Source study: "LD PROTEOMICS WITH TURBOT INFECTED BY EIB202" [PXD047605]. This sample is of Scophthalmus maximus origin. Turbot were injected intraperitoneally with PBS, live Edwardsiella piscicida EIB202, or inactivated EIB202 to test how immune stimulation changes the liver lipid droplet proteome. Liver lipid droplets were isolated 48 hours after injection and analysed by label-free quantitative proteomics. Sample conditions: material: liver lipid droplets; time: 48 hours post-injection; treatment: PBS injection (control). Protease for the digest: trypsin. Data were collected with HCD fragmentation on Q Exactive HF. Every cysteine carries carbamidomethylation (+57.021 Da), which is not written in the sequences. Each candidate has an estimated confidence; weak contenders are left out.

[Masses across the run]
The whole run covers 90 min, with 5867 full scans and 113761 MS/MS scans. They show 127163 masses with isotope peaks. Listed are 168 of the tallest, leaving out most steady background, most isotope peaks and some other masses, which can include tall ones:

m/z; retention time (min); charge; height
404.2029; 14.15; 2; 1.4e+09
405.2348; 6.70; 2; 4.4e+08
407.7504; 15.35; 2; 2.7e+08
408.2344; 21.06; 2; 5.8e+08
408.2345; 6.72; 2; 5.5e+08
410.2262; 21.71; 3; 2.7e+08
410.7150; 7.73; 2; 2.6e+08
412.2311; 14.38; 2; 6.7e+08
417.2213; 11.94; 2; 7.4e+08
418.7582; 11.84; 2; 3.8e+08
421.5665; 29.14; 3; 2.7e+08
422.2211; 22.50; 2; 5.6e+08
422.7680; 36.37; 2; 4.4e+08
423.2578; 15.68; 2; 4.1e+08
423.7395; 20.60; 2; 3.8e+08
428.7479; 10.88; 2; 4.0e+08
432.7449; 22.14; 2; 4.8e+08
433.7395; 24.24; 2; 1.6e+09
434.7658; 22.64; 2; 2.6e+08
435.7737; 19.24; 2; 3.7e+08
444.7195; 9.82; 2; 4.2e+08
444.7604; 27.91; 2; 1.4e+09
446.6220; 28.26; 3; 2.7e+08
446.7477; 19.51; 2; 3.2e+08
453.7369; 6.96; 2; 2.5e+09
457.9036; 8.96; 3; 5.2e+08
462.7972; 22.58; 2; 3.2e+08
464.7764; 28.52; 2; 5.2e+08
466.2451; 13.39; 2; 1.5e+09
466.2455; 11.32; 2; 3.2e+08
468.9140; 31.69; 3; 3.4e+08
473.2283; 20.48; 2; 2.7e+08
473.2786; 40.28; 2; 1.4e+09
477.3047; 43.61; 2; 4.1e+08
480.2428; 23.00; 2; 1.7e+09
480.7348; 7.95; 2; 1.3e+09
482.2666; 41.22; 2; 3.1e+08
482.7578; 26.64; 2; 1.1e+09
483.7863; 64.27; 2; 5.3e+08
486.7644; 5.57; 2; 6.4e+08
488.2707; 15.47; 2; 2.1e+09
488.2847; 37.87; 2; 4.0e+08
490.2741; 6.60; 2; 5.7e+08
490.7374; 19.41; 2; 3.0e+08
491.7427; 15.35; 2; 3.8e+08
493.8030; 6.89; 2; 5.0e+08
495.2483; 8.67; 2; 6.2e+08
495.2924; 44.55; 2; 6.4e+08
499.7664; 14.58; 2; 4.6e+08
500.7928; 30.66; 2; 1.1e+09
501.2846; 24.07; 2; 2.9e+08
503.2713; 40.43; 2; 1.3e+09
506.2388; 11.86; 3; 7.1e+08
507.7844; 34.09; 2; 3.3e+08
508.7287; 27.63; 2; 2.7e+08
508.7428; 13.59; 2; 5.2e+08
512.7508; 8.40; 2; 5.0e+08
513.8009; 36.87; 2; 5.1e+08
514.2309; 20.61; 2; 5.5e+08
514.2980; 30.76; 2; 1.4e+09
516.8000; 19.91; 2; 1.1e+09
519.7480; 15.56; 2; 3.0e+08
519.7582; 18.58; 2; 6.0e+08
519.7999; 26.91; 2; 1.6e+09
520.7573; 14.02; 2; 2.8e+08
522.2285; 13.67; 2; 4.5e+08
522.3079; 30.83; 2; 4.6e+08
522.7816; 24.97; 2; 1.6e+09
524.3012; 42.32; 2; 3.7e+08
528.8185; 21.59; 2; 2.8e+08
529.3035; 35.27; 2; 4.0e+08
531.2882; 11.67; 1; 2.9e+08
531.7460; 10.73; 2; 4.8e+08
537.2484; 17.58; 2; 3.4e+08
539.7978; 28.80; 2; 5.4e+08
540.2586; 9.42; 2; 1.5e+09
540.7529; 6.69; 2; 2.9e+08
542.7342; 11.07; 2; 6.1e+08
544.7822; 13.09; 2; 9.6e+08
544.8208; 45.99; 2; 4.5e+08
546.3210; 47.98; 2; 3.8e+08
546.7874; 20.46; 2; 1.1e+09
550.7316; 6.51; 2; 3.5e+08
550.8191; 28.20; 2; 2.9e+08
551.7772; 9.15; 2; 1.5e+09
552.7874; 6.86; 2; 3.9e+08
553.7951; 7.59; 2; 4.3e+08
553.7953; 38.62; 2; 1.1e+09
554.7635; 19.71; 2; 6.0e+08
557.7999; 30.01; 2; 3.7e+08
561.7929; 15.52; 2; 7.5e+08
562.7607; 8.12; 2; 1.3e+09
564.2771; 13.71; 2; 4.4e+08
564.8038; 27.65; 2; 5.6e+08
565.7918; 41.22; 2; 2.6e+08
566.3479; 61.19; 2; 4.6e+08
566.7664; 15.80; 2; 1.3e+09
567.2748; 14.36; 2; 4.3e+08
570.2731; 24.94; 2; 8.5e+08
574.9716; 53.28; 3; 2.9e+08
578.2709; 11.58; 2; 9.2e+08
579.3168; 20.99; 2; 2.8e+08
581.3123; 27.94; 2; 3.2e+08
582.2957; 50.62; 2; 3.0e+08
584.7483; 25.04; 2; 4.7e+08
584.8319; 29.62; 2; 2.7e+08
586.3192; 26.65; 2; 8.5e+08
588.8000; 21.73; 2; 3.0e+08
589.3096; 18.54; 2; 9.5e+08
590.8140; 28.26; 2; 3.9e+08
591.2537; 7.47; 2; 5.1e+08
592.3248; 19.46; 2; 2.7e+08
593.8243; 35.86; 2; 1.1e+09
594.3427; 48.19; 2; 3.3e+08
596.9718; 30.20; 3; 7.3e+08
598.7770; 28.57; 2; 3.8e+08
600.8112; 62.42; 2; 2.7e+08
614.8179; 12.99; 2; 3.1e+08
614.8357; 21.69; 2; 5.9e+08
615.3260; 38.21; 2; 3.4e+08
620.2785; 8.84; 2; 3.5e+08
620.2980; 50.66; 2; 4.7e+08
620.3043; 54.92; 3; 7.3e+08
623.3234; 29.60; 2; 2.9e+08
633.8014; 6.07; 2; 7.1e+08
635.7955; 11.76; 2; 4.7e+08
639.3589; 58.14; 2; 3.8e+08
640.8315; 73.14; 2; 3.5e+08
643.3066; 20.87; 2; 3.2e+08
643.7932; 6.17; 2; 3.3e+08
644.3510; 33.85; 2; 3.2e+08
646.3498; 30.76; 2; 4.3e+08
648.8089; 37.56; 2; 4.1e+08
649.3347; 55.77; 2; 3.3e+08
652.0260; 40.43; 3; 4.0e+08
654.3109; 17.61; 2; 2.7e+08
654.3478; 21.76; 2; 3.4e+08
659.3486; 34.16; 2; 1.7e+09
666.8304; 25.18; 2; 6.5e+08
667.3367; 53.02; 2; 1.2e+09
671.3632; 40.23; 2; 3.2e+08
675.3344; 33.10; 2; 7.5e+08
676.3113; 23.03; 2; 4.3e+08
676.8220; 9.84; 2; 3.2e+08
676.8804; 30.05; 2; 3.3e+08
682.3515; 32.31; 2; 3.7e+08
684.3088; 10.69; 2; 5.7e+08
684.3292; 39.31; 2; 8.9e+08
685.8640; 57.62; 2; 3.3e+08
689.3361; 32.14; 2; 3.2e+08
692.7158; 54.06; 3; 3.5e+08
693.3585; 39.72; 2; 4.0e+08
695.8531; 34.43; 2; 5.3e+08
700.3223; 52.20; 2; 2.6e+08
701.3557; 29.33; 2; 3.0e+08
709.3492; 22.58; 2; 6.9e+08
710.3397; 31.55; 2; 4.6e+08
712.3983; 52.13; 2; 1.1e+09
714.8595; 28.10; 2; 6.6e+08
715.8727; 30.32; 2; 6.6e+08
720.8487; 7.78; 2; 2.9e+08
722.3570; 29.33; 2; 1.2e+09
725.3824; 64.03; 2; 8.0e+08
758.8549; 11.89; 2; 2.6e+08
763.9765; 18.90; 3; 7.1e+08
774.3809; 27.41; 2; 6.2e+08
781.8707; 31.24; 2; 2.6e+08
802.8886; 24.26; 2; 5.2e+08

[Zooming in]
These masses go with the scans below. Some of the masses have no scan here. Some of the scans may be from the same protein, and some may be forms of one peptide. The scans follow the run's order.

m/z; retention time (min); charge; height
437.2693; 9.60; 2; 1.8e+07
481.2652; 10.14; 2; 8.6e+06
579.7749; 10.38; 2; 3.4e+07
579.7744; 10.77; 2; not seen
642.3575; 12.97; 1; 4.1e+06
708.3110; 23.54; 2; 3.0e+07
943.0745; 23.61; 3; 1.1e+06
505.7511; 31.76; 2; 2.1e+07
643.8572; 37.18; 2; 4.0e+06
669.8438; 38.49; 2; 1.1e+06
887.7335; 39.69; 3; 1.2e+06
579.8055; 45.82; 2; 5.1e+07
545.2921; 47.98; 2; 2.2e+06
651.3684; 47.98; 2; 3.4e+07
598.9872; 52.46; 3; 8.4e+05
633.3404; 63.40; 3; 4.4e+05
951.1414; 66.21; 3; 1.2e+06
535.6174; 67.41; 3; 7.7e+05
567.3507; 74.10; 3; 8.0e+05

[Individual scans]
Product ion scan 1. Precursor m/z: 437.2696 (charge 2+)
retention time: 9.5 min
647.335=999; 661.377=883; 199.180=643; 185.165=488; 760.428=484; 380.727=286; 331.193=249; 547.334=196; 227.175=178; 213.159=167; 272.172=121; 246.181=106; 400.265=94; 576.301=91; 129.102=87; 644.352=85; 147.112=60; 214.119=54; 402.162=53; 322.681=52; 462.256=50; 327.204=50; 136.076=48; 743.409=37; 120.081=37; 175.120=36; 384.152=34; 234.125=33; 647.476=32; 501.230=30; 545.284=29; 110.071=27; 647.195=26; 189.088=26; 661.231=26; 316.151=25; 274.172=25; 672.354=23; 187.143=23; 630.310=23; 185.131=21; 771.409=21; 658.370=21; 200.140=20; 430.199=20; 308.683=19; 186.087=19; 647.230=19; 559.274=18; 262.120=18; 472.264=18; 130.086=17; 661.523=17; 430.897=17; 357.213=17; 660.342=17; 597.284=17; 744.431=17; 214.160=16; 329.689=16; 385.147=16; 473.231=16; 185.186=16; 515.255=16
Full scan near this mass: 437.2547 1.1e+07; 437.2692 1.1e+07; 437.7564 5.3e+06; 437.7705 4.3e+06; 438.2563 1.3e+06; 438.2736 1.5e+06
Ions assigned:
- y1, 175.120
- y2, 272.172
- y3, 400.265
- y4, 547.334
- y4^2, 274.172
- y5, 661.377
- y5^2, 331.193
- y6^2, 380.727
- b2, 213.159
- b3, 327.204
- y5-NH3, 644.352
- y5-NH3^2, 322.681
- a2, 185.165
- int(VN), 214.119
- int(NF-CO), 234.125
- int(NF), 262.120
- immonium F, 120.081
- b2 iso1, 214.160
First choice: IVNFKPR - very likely
From: Sodium/potassium-transporting ATPase subunit beta (atp1b1a, A0A2U9C5U0)

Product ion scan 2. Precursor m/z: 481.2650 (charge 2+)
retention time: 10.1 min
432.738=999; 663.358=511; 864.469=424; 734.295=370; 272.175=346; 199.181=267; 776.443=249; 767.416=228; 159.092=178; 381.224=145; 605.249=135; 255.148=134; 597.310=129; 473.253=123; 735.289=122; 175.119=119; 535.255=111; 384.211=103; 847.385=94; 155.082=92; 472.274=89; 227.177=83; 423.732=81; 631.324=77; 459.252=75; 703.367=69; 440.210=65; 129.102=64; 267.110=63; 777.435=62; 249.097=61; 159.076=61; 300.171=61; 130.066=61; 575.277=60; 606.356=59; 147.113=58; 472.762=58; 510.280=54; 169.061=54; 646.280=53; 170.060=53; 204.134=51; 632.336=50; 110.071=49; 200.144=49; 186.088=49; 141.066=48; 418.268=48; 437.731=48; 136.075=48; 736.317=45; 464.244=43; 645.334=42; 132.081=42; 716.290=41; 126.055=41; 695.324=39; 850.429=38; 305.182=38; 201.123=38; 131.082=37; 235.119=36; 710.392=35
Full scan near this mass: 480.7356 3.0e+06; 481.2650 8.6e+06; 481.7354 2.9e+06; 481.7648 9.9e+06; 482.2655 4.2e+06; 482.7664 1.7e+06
Ions assigned:
- y1, 175.119
- y2, 272.175
- y4, 510.280
- y5, 597.310
- y6, 710.392
- y7, 767.416
- y7^2, 384.211
- y8, 864.469
- y8^2, 432.738
- y2-NH3, 255.148
- y8-H2O^2, 423.732
- immonium H, 110.071
First choice: PPGLSHTPR - near certain
From: Sodium/potassium-transporting ATPase subunit beta (atp1b1a, A0A2U9C5U0)

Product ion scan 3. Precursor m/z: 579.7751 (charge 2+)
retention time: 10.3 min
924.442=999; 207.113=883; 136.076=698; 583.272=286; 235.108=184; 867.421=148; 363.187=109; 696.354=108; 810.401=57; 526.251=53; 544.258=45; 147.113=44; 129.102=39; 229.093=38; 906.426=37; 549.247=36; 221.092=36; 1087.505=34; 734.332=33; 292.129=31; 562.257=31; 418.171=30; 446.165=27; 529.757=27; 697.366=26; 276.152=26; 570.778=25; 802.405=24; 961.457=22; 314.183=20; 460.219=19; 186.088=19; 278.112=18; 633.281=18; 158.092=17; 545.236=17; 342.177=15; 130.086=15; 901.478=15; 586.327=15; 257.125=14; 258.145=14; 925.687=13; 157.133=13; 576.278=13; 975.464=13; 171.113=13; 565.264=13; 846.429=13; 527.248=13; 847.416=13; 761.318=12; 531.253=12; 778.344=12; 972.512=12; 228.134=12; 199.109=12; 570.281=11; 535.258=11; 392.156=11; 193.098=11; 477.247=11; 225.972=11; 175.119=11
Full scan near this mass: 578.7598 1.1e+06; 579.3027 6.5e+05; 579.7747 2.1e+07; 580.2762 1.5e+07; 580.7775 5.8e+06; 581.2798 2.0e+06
Ions assigned:
- y1, 147.113
- y2, 276.152
- y3, 363.187
- y4, 526.251
- y5, 583.272
- y6, 696.354
- y7, 810.401
- y8, 867.421
- y9, 924.442
- y10, 1087.505
- y10^2, 544.258
- b2, 235.108
- b3, 292.129
- b6, 576.278
- y1-H2O, 129.102
- y1-NH3, 130.086
- y2-H2O, 258.145
- y5-H2O, 565.264
- y9-H2O, 906.426
- b5-NH3, 446.165
- a2, 207.113
- int(IG), 171.113
- int(YG-CO), 193.098
- int(YG), 221.092
- int(NI), 228.134
- int(GGN), 229.093
- int(YGG), 278.112
- int(GGNI), 342.177
- int(YGGN), 392.156
- immonium Y, 136.076
First choice: AYGGNIGYSEK - near certain
From: Sodium/potassium-transporting ATPase subunit beta (atp1b1a, A0A2U9C5U0)
Further peaks fit a co-eluting peptide: TPNLTAEEER, 2+, precursor 580.29. Ions: y1 175.119, b2 199.109, y5 633.281, y6 734.332, y7 847.416, y8 961.457

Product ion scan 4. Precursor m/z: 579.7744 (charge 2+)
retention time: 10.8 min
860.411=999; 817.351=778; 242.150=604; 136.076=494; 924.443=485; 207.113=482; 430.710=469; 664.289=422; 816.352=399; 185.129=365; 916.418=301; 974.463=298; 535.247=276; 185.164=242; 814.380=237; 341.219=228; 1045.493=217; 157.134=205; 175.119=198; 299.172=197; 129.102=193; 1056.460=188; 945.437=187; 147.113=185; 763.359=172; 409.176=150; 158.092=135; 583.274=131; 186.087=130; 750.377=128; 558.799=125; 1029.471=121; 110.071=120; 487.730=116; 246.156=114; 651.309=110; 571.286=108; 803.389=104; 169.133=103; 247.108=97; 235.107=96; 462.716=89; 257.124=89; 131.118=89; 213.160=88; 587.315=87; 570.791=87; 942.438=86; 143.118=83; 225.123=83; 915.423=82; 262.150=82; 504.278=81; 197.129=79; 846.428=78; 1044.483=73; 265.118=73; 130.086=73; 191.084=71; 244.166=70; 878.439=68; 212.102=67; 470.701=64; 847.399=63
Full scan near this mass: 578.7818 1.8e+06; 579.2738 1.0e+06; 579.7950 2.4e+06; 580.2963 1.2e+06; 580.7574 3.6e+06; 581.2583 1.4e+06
The same precursor as scan 3 and at about the same time. The peaks in common include scan 3's b2, y1, y5 and y9.
Ions assigned:
- y1, 147.113
- y5, 583.274
- y9, 924.443
- b2, 235.107
- y1-H2O, 129.102
- y1-NH3, 130.086
- y10-H2O^2, 535.247
- a2, 207.113
- immonium Y, 136.076
First choice: AYGGNIGYSEK - very likely
From: Sodium/potassium-transporting ATPase subunit beta (atp1b1a, A0A2U9C5U0)
Further peaks fit a co-eluting peptide: MSQYM[Oxidation]ESLR, 2+, precursor 580.76. Ions: y1 175.119, y4 504.278, y5 651.309, y6 814.380, y7 942.438, y8 1029.471

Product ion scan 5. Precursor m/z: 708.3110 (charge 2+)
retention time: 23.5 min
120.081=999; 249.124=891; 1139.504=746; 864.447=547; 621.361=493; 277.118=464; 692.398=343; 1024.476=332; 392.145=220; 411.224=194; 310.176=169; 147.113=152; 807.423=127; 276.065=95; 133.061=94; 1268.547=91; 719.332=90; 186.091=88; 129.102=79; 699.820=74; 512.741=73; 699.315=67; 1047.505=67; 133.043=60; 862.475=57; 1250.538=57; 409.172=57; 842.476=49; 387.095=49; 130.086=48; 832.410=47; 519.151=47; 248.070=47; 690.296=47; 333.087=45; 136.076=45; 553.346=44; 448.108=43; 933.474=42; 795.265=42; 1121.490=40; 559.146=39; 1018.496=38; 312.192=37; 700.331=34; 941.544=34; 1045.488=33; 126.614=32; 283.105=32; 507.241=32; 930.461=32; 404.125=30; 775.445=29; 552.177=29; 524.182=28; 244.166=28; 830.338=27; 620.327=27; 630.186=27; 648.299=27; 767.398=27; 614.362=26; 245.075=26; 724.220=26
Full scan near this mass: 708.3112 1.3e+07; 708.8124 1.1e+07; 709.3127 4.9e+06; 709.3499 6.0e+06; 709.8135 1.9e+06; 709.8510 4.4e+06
Ions assigned:
- y1, 147.113
- y2, 310.176
- y3, 411.224
- y5, 621.361
- y6, 692.398
- y7, 807.423
- y8, 864.447
- y9, 1024.476
- y9^2, 512.741
- y10, 1139.504
- y11, 1268.547
- b2, 277.118
- b3, 392.145
- b4, 552.177
- b6, 724.220
- b7, 795.265
- y1-H2O, 129.102
- y1-NH3, 130.086
- y10-H2O, 1121.490
- y11-H2O, 1250.538
- a2, 249.124
- a4, 524.182
- int(ED), 245.075
- int(DC-CO), 248.070
- int(DC), 276.065
- int(PLT), 312.192
- int(DCG), 333.087
- int(CGDA), 404.125
- immonium F, 120.081
- immonium C(cam), 133.043
- immonium Y, 136.076
First choice: FEDCGDAPLTYK - near certain
From: Sodium/potassium-transporting ATPase subunit beta (atp1b1a, A0A2U9C5U0)
Further peaks fit a co-eluting peptide: QGNADYFITSGDK, 2+, precursor 708.33. Ions: y5 507.241, y6 620.327, y7 767.398, y8 930.461, y9 1045.488

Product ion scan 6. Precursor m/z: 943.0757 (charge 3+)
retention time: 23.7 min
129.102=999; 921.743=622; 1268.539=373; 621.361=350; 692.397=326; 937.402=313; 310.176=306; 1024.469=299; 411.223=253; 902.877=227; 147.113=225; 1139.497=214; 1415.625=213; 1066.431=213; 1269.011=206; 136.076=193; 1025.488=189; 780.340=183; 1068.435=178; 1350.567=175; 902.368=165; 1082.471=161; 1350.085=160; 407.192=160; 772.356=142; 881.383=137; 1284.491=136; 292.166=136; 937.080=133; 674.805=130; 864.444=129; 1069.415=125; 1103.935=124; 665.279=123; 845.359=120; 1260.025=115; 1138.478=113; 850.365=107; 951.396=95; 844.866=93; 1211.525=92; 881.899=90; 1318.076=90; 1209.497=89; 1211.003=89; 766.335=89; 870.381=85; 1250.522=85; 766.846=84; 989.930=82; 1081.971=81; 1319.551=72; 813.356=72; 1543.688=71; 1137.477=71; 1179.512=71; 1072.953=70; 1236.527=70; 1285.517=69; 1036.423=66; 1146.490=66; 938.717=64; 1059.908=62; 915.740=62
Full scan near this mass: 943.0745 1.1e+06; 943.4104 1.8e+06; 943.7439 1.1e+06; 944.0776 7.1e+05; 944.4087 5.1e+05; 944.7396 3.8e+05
Against scan 5, this peptide measures about 1411.60 Da heavier. Recurring here: scan 5's y2, y3, y5, y6, y8, y9, y10 and y11.
Ions assigned:
- y1, 147.113
- y2, 310.176
- y3, 411.223
- y5, 621.361
- y6, 692.397
- y8, 864.444
- y9, 1024.469
- y10, 1139.497
- y11, 1268.539
- y12, 1415.625
- y13, 1543.688
- y13^2, 772.356
- y15^2, 881.383
- y19^2, 1081.971
- y20^2, 1146.490
- y21^2, 1211.003
- y23^2, 1350.085
- b2, 292.166
- b3, 407.192
- b5, 665.279
- b7, 850.365
- b8, 951.396
- b9, 1066.431
- b10, 1137.477
- b11, 1284.491
- b13^2, 780.340
- b14^2, 844.866
- b15^2, 902.368
- b19^2, 1103.935
- y1-H2O, 129.102
- y11-H2O, 1250.522
- y19-H2O^2, 1072.953
- y22-NH3^2, 1260.025
- b18-NH3^2, 1059.908
- precursor-CH4SO^3, 921.743
- precursor-H2O^3, 937.080
- precursor-NH3^3, 937.402
- immonium Y, 136.076
- b15^2 iso1, 902.877
- y19^2 iso1, 1082.471
First choice: KYDEEGQTDAM[Oxidation]KFEDCGDAPLTYK - near certain
From: Sodium/potassium-transporting ATPase subunit beta (atp1b1a, A0A2U9C5U0)

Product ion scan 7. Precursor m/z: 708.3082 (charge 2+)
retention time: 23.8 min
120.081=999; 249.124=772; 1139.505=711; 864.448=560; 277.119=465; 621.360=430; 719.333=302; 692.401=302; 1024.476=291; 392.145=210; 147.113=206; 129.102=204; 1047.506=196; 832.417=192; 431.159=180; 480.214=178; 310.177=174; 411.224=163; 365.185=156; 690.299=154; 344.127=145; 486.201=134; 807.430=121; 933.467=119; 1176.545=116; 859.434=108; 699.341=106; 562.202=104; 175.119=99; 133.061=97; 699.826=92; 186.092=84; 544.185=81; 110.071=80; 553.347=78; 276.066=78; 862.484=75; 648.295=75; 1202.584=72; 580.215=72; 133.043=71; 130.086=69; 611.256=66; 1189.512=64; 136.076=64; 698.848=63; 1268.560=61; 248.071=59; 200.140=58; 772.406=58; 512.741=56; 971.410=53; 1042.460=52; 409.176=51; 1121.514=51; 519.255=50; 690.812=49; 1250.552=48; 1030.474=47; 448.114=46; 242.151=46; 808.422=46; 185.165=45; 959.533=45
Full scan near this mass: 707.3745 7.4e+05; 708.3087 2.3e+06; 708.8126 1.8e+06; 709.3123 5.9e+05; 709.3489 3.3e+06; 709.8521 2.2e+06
The same precursor as scan 5 and at about the same time. The peaks in common include that scan's y3, y5, y6, y7, y8, y9, y9^2 and y10.
Ions assigned:
- y1, 147.113
- y2, 310.177
- y3, 411.224
- y5, 621.360
- y6, 692.401
- y7, 807.430
- y8, 864.448
- y9, 1024.476
- y9^2, 512.741
- y10, 1139.505
- b2, 277.119
- b3, 392.145
- y1-H2O, 129.102
- y1-NH3, 130.086
- a2, 249.124
- int(DC-CO), 248.071
- int(DC), 276.066
- int(DCGD), 448.114
- immonium F, 120.081
- immonium C(cam), 133.043
- immonium Y, 136.076
First choice: FEDCGDAPLTYK - near certain
From: Sodium/potassium-transporting ATPase subunit beta (atp1b1a, A0A2U9C5U0)

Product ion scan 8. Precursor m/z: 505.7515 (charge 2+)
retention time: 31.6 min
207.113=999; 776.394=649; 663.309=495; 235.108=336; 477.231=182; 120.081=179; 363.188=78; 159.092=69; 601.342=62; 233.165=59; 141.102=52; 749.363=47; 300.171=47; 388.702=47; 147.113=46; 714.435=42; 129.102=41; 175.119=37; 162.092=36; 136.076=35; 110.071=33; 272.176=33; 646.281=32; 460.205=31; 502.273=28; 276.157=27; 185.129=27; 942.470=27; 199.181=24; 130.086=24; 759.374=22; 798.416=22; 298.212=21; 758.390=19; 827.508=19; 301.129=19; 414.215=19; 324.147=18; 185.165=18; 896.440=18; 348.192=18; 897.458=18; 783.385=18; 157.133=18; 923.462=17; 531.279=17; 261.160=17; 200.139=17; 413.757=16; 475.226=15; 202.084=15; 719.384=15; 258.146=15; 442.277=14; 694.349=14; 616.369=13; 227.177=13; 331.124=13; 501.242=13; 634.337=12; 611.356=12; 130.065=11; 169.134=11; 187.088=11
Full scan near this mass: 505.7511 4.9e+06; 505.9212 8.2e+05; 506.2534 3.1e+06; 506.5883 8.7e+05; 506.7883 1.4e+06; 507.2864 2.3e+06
Ions assigned:
- y1, 147.113
- y2, 276.157
- y3, 363.188
- y4, 477.231
- y5, 663.309
- y6, 776.394
- y6^2, 388.702
- y7, 923.462
- b2, 235.108
- b3, 348.192
- y1-H2O, 129.102
- y1-NH3, 130.086
- y2-H2O, 258.146
- y4-NH3, 460.205
- y5-NH3, 646.281
- y6-H2O, 758.390
- y6-NH3, 759.374
- a2, 207.113
- int(NS), 202.084
- int(FL-CO), 233.165
- int(FL), 261.160
- int(LW-CO), 272.176
- int(LW), 300.171
- int(WN), 301.129
- int(NSE), 331.124
- int(LWN), 414.215
- int(LWNS), 501.242
- immonium F, 120.081
- immonium W, 159.092
First choice: SFLWNSEK - near certain
From: Sodium/potassium-transporting ATPase subunit beta (atp1b1a, A0A2U9C5U0)

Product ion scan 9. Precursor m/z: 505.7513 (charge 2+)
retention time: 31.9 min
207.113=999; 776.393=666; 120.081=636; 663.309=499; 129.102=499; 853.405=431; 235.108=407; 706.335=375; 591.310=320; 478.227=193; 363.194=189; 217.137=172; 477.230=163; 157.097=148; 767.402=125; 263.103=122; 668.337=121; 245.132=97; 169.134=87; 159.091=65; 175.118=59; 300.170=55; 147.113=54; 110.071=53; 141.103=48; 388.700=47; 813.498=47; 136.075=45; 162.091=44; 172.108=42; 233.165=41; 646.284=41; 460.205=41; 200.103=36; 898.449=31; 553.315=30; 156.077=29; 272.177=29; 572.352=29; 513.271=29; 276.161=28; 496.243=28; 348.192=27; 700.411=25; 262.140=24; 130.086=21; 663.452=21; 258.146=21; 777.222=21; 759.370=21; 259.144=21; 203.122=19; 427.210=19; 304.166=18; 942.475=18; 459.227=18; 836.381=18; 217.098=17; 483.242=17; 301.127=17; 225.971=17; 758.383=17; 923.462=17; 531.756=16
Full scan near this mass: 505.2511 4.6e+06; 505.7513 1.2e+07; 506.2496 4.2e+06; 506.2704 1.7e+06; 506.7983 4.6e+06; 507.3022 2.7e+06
The same precursor as scan 8 and at about the same time. Recurring here: scan 8's b2, b3, y1, y4, y5, y6, y6^2 and y7.
Ions assigned:
- y1, 147.113
- y4, 477.230
- y5, 663.309
- y6, 776.393
- y6^2, 388.700
- y7, 923.462
- b2, 235.108
- b3, 348.192
- y1-H2O, 129.102
- y1-NH3, 130.086
- y2-H2O, 258.146
- y4-NH3, 460.205
- y5-NH3, 646.284
- y6-H2O, 758.383
- y6-NH3, 759.370
- b2-H2O, 217.098
- a2, 207.113
- int(LW-CO), 272.177
- int(LW), 300.170
- int(WN), 301.127
- immonium F, 120.081
- immonium W, 159.091
First choice: SFLWNSEK - near certain
From: Sodium/potassium-transporting ATPase subunit beta (atp1b1a, A0A2U9C5U0)

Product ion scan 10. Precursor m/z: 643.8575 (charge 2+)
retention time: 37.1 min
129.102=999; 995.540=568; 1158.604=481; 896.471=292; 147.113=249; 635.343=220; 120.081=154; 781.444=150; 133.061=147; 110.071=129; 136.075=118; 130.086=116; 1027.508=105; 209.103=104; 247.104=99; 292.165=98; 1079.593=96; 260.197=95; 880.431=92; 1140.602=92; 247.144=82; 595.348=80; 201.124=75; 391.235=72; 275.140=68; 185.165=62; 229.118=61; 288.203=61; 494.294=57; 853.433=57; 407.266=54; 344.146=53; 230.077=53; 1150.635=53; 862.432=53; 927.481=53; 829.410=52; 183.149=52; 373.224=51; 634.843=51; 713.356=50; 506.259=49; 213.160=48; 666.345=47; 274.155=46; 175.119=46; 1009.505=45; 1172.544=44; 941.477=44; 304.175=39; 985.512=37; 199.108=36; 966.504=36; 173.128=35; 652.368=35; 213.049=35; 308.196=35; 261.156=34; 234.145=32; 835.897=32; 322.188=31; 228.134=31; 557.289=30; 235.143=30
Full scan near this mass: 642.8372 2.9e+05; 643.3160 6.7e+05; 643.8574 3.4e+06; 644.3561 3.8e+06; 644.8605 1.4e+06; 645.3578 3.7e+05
Ions assigned:
- y1, 147.113
- y2, 260.197
- y3, 407.266
- y4, 494.294
- y5, 595.348
- y7, 781.444
- y8, 896.471
- y9, 995.540
- y10, 1158.604
- b2, 292.165
- b3, 391.235
- b4, 506.259
- b9, 1027.508
- b10, 1140.602
- y1-H2O, 129.102
- y1-NH3, 130.086
- b2-H2O, 274.155
- b2-NH3, 275.140
- b3-H2O, 373.224
- b8-H2O, 862.432
- b9-H2O, 1009.505
- precursor-H2O^2, 634.843
- precursor-NH3^2, 635.343
- int(VT-CO), 173.128
- int(VT), 201.124
- immonium F, 120.081
- immonium Y, 136.075
First choice: KYVDSVTSFLK - very likely
From: Sodium/potassium-transporting ATPase subunit beta (atp1b1a, A0A2U9C5U0)
Further peaks fit a co-eluting peptide: HALIIYDDLSK, 2+, precursor 644.35. Ions: b2 209.103, y2 234.145, b3 322.188, y7 853.433, b8 941.477, y9 1079.593, y10 1150.635

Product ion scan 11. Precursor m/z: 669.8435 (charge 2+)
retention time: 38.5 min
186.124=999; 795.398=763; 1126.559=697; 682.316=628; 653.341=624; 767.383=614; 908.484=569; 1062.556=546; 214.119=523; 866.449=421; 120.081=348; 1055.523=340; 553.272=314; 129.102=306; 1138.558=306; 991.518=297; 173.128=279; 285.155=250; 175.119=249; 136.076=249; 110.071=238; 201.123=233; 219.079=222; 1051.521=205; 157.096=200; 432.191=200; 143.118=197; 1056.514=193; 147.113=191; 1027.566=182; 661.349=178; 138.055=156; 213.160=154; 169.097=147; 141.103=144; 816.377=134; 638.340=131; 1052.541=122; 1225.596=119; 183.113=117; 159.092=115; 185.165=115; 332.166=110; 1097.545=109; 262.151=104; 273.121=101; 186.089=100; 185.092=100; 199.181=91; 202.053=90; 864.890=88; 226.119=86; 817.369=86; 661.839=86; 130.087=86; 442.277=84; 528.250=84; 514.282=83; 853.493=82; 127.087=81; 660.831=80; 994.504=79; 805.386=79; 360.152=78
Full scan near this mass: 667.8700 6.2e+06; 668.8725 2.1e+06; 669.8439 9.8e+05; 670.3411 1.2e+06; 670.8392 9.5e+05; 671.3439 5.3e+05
Ions assigned:
- y1, 175.119
- y2, 262.151
- y5, 653.341
- y6, 767.383
- y7, 866.449
- y8, 994.504
- y10, 1138.558
- y11, 1225.596
- b2, 201.123
- b2-H2O, 183.113
- a2, 173.128
- int(SGQ), 273.121
- int(GQV), 285.155
- int(SSGQ), 360.152
- immonium F, 120.081
First choice: LSSGQVNPFFSR - near certain
From: C1q domain-containing protein (F2P81_012185, A0A6A4SMM3)

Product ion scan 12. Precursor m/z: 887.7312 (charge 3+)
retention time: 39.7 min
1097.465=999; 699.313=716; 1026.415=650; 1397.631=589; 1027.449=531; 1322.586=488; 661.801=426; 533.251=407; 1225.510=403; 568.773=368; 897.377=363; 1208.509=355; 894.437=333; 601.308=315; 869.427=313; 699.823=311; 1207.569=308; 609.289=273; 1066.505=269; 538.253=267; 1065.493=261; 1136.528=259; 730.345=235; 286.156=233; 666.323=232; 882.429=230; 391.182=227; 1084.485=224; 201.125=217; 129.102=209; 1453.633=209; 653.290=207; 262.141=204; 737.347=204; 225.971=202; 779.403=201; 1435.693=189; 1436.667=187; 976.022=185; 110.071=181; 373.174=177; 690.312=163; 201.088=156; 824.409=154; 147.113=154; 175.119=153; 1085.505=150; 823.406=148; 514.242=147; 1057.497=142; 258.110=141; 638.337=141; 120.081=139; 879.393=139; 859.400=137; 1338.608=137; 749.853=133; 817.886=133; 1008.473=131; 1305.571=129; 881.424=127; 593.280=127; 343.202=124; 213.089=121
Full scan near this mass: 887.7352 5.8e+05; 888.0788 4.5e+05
Ions assigned:
- y1, 147.113
- y2, 262.141
- y3, 391.182
- y4, 538.253
- y5, 609.289
- y6, 737.347
- y7, 897.377
- y8, 1026.415
- y9, 1097.465
- y10, 1225.510
- y11, 1338.608
- y12, 1453.633
- b2, 201.088
- b6, 666.323
- b7, 779.403
- b8, 894.437
- b10, 1065.493
- b10^2, 533.251
- b11, 1136.528
- b11^2, 568.773
- b12, 1207.569
- b13, 1322.586
- b13^2, 661.801
- b14, 1435.693
- b16^2, 817.886
- b17^2, 882.429
- y1-H2O, 129.102
- y3-H2O, 373.174
- y10-NH3, 1208.509
- b13-NH3, 1305.571
- b13-NH3^2, 653.290
- int(AAD), 258.110
- immonium H, 110.071
- immonium F, 120.081
- b10 iso1, 1066.505
First choice: AENTHILDGNAADLQAECQAFEDK at M+1 - near certain
From: Glucosamine-6-phosphate isomerase (gnpda1, A0A8D2ZUV1)

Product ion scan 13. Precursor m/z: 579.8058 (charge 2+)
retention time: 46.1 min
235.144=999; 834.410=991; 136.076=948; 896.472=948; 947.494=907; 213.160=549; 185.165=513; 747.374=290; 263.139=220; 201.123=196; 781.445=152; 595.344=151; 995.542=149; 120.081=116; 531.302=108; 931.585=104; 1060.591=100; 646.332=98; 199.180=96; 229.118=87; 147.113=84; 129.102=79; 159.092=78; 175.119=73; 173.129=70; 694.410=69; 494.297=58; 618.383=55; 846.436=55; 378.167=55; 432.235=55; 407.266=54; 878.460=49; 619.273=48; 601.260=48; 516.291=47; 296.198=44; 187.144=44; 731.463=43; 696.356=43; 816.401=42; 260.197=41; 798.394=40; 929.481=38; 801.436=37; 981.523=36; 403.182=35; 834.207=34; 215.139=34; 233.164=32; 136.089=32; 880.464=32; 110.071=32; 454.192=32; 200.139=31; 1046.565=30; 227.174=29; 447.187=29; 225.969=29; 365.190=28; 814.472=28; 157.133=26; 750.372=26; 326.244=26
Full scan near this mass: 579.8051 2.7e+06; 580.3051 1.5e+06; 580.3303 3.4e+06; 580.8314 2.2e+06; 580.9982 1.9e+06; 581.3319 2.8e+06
Relative to scan 10, this peptide measures about 128.10 Da lighter. The peaks in common include scan 10's y1, y2, y3, y4, y5, y7, y8 and y9. Shifted by that mass: scan 10's b3 to 263.139 (b2 here).
Ions assigned:
- y1, 147.113
- y2, 260.197
- y3, 407.266
- y4, 494.297
- y5, 595.344
- y6, 694.410
- y7, 781.445
- y8, 896.472
- y9, 995.542
- b2, 263.139
- b3, 378.167
- y1-H2O, 129.102
- y8-H2O, 878.460
- b4-H2O, 447.187
- a2, 235.144
- int(VT-CO), 173.129
- int(VT), 201.123
- int(DSVT), 403.182
- immonium F, 120.081
- immonium Y, 136.076
First choice: YVDSVTSFLK - near certain
From: Sodium/potassium-transporting ATPase subunit beta (atp1b1a, A0A2U9C5U0)
Further peaks fit a co-eluting peptide: VLISTDVWAR, 2+, precursor 580.33. Ions: y1 175.119, b2 213.160, b3 326.244, y3 432.235, y4 531.302, y5 646.332, y6 747.374, y7 834.410, y8 947.494

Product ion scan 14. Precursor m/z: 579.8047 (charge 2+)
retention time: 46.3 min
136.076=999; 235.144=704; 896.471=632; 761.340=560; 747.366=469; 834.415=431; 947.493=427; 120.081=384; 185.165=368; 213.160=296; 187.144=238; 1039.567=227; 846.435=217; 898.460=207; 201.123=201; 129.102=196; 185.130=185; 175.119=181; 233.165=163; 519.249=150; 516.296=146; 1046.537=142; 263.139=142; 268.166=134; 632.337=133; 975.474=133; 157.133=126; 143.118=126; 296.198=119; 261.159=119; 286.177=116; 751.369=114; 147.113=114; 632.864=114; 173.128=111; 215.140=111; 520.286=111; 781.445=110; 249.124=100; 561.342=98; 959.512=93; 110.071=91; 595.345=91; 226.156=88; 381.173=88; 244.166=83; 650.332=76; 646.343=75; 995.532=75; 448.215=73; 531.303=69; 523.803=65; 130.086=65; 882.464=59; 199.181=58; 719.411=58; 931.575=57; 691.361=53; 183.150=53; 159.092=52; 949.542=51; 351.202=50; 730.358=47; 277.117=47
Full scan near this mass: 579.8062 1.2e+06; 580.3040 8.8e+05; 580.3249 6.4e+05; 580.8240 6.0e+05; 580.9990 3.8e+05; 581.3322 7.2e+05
Same precursor as scan 13 and at about the same time. Recurring here: scan 13's b2, y1, y5, y7, y8 and y9.
Ions assigned:
- y1, 147.113
- y5, 595.345
- y7, 781.445
- y8, 896.471
- y9, 995.532
- b2, 263.139
- y1-H2O, 129.102
- y1-NH3, 130.086
- a2, 235.144
- immonium F, 120.081
- immonium Y, 136.076
First choice: YVDSVTSFLK - near certain
From: Sodium/potassium-transporting ATPase subunit beta (atp1b1a, A0A2U9C5U0)

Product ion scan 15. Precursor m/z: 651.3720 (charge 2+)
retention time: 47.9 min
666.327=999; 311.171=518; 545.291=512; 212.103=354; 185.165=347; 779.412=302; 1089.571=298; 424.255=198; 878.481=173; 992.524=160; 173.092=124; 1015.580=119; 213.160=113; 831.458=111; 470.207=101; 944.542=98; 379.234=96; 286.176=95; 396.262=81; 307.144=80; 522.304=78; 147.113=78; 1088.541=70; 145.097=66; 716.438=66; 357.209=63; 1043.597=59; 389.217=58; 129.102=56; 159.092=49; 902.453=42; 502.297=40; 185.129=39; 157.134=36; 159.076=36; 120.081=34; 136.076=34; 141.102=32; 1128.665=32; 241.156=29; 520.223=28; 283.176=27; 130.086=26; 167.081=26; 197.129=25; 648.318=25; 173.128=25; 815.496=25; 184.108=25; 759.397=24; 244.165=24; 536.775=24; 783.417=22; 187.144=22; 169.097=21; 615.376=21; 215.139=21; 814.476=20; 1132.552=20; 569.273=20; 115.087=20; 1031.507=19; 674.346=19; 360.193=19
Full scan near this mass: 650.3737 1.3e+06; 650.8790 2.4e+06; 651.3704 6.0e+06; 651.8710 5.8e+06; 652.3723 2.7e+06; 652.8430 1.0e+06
Ions assigned:
- y1, 147.113
- y2, 307.144
- y3, 470.207
- y4, 569.273
- y5, 666.327
- y6, 779.412
- y7, 878.481
- y8, 992.524
- y9, 1089.571
- y9^2, 545.291
- b2, 213.160
- b4, 424.255
- y1-H2O, 129.102
- y1-NH3, 130.086
- y9-NH3^2, 536.775
- b7-NH3, 716.438
- b8-NH3, 815.496
- a2, 185.165
- a4, 396.262
- int(PN-CO), 184.108
- int(PV), 197.129
- int(PN), 212.103
- int(PNV), 311.171
- int(PVY), 360.193
- int(PVYC), 520.223
- immonium Y, 136.076
First choice: VIPNVIPVYCK - very likely
From: Sodium/potassium-transporting ATPase subunit beta (atp1b1a, A0A2U9C5U0)
Further peaks fit a co-eluting peptide: TAIAIDTIINQK, 2+, precursor 650.88. Ions: b2 173.092, b3 286.176, y3 389.217, y4 502.297, y7 831.458, y8 944.542, y9 1015.580, y10 1128.665

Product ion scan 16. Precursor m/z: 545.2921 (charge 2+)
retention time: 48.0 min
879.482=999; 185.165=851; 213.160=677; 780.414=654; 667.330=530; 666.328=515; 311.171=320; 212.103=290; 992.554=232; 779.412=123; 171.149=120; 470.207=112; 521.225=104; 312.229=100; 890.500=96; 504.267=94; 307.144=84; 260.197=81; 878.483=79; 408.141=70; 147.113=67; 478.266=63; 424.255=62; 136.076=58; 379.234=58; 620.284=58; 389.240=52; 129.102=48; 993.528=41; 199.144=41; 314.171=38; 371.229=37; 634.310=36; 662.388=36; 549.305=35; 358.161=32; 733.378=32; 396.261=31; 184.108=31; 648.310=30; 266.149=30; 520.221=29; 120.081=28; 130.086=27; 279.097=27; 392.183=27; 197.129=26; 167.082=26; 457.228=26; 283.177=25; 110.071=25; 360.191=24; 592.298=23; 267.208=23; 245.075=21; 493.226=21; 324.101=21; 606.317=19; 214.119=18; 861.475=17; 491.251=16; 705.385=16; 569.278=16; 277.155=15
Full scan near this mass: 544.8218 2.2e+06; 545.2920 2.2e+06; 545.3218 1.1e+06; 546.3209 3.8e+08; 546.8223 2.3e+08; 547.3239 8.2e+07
Against scan 15, the neutral mass is about 212.16 Da lighter. The two peak together, so the shorter may have broken off the longer in the ion source. Recurring here: that scan's y1, y2, y3, y4, y5, y6 and y7.
Ions assigned:
- y1, 147.113
- y2, 307.144
- y3, 470.207
- y4, 569.278
- y5, 666.328
- y6, 779.412
- y7, 878.483
- b2, 212.103
- b3, 311.171
- b4, 424.255
- y1-H2O, 129.102
- y1-NH3, 130.086
- a2, 184.108
- a3, 283.177
- a4, 396.261
- int(PVY), 360.191
- int(PVYC), 520.221
- immonium Y, 136.076
First choice: PNVIPVYCK - near certain
From: Sodium/potassium-transporting ATPase subunit beta (atp1b1a, A0A2U9C5U0)

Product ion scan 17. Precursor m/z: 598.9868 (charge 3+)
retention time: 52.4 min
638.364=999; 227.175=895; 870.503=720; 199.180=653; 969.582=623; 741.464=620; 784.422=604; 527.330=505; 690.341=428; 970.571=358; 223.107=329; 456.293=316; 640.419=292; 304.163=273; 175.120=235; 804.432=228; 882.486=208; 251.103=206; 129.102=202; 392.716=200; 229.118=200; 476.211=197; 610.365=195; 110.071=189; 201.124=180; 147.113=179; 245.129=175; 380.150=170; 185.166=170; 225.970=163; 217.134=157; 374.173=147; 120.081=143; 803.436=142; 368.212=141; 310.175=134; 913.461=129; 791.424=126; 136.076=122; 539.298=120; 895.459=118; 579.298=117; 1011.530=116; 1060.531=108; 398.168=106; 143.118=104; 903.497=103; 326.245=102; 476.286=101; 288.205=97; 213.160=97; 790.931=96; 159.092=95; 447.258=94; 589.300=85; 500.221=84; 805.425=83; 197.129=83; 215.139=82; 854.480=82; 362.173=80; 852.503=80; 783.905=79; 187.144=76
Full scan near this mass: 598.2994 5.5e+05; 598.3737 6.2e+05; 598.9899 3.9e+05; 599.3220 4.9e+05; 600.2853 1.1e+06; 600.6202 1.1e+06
Ions assigned:
- y1, 147.113
- y2, 310.175
- y6, 784.422
- y6^2, 392.716
- y7, 913.461
- y8, 1060.531
- y9^2, 579.298
- y13^2, 783.905
- b2, 229.118
- b5, 539.298
- b6, 638.364
- b7^2, 368.212
- b8, 882.486
- b9, 1011.530
- y1-H2O, 129.102
- y7-H2O, 895.459
- a2, 201.124
- a6, 610.365
- int(PTY), 362.173
- int(PFE), 374.173
- immonium F, 120.081
- immonium Y, 136.076
First choice: DIRPGVPFEPTYIYK - near certain
From: Ubiquitin carboxyl-terminal hydrolase (usp10, A0A8D2ZCZ8)
Further peaks fit a co-eluting peptide: LLVETIAPAIR, 2+, precursor 598.37. Ions: y1 175.120, b2 227.175, y2 288.205, b3 326.245, y4 456.293, y5 527.330, y6 640.419, y7 741.464, y8 870.503

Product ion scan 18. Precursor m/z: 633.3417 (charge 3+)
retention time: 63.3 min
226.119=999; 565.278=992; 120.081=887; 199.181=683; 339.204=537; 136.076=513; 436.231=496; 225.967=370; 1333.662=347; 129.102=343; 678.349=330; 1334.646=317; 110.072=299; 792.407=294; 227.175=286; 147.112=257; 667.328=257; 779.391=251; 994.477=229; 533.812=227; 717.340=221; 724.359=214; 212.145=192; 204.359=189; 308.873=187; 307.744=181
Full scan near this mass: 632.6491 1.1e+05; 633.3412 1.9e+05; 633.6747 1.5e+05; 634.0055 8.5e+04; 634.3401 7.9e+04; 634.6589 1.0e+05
Ions assigned:
- y3, 436.231
- y4, 565.278
- y5, 678.349
- y6, 792.407
- y11, 1333.662
- y11^2, 667.328
- b2, 227.175
- y13-NH3^2, 779.391
- a2, 199.181
- int(PQ), 226.119
- int(IPQ), 339.204
- immonium F, 120.081
First choice: LIPQIPEVDTNIEFNR - very likely
From: C1q domain-containing protein (F2P81_012185, A0A6A4SMM3)

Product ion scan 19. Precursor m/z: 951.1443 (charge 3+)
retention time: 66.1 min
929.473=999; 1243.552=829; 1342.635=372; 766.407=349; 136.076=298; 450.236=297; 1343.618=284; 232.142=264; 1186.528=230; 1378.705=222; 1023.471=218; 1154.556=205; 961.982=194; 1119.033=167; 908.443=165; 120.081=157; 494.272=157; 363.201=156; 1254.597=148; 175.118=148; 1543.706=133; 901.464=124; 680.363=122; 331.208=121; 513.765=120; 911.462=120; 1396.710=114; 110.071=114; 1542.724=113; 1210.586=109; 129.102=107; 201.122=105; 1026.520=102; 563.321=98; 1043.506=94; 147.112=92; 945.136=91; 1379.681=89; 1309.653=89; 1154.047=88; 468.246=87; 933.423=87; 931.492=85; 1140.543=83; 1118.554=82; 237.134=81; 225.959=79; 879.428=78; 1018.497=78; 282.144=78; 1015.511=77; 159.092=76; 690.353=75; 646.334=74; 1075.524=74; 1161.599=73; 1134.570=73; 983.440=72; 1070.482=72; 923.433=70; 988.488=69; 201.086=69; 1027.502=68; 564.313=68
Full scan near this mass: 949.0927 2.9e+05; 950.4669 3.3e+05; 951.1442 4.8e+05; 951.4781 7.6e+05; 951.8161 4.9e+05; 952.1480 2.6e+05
Ions assigned: no ion series assigned
First choice: unknown

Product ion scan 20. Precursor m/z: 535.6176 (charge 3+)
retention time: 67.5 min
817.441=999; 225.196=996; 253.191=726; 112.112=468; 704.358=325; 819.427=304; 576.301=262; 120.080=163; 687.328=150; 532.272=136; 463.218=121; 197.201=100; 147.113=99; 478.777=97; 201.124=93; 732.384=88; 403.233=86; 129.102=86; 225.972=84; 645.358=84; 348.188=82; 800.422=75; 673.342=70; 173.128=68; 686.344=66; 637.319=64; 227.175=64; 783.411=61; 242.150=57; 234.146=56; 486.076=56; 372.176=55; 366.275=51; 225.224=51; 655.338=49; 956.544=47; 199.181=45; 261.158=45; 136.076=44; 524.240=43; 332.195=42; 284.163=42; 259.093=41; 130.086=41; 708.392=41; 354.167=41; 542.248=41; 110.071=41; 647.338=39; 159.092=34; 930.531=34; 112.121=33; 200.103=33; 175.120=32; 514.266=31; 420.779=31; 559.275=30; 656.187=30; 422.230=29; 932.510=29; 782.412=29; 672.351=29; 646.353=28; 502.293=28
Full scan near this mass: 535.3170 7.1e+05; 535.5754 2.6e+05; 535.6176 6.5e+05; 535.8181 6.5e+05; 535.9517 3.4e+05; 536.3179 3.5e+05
Ions assigned:
- y1, 147.113
- y2, 261.158
- y3, 332.195
- y4, 403.233
- y5, 532.272
- y6, 645.358
- y7, 732.384
- y8, 819.427
- y9, 932.510
- b2, 259.093
- b3, 372.176
- b6, 673.342
- y1-H2O, 129.102
- y1-NH3, 130.086
- y5-H2O, 514.266
- b3-H2O, 354.167
- b5-H2O, 542.248
- b6-H2O, 655.338
First choice: EELSTLISSLEAANK - near certain
From: Putative COMM domain-containing protein 8 (SMAX5B_016914, A0A2U9CK48)

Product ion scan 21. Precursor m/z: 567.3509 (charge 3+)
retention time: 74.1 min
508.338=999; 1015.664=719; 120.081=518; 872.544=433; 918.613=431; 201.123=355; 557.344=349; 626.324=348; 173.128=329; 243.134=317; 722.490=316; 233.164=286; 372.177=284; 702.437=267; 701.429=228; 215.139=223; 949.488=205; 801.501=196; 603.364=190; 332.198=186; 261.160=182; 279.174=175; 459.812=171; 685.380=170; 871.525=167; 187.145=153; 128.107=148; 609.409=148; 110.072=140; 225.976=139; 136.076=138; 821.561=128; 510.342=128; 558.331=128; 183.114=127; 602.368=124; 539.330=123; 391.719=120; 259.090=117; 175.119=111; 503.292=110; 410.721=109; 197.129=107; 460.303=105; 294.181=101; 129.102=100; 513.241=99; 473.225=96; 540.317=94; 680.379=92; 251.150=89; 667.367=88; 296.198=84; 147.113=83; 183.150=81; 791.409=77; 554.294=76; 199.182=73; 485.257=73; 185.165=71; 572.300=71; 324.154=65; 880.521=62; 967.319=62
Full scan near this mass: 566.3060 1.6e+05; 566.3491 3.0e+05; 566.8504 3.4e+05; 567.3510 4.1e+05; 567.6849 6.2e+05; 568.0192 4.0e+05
Ions assigned:
- y1, 147.113
- y4, 510.342
- y5, 609.409
- y6, 722.490
- y7, 821.561
- y8, 918.613
- y8^2, 459.812
- y9, 1015.664
- y9^2, 508.338
- b2, 201.123
- b5, 572.300
- b6, 685.380
- y1-H2O, 129.102
- b2-H2O, 183.114
- b3-H2O, 296.198
- b6-H2O, 667.367
- a2, 173.128
- int(PPV), 294.181
- int(LEE), 372.177
- int(TLEE), 473.225
- int(LEEL), 485.257
- immonium H, 110.072
First choice: VTLEELPPVLVLHLK - near certain
From: Ubiquitin carboxyl-terminal hydrolase (usp10, A0A8D2ZCZ8)

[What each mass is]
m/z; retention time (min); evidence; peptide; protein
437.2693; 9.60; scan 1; IVNFKPR; atp1b1a
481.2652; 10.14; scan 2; PPGLSHTPR; atp1b1a
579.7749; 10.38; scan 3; AYGGNIGYSEK; atp1b1a
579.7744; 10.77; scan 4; AYGGNIGYSEK; atp1b1a
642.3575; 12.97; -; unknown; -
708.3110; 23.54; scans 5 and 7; FEDCGDAPLTYK; atp1b1a
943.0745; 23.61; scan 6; KYDEEGQTDAM[Oxidation]KFEDCGDAPLTYK; atp1b1a
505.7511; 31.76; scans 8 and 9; SFLWNSEK; atp1b1a
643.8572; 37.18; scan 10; KYVDSVTSFLK; atp1b1a
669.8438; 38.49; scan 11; LSSGQVNPFFSR; C1q domain-containing protein (A0A6A4SMM3)
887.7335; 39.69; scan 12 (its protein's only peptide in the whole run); AENTHILDGNAADLQAECQAFEDK at M+1; gnpda1 (rests on one peptide)
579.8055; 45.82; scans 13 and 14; YVDSVTSFLK; atp1b1a
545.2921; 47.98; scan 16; PNVIPVYCK; atp1b1a
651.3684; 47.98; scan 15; VIPNVIPVYCK; atp1b1a
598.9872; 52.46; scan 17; DIRPGVPFEPTYIYK; usp10
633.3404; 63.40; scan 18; LIPQIPEVDTNIEFNR; C1q domain-containing protein (A0A6A4SMM3)
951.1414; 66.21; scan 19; unknown; -
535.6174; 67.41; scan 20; EELSTLISSLEAANK; Putative COMM domain-containing protein 8 (A0A2U9CK48)
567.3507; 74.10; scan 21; VTLEELPPVLVLHLK; usp10

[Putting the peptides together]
- Scans 1, 2, 3, 4, 5, 6, 7, 8, 9, 10, 13, 14, 15 and 16: 10 peptides of Sodium/potassium-transporting ATPase subunit beta (atp1b1a, A0A2U9C5U0). These scans cover residues 13-20, 73-81, 99-133, 182-188, 204-214 and 276-286 of its 301 residues.
- Scans 11 and 18: 2 peptides of C1q domain-containing protein (F2P81_012185, A0A6A4SMM3). These scans cover residues 332-343 and 346-361 of its 468 residues.
- Scans 17 and 21: 2 peptides of Ubiquitin carboxyl-terminal hydrolase (usp10, A0A8D2ZCZ8). These scans cover residues 570-584 and 762-776 of its 887 residues.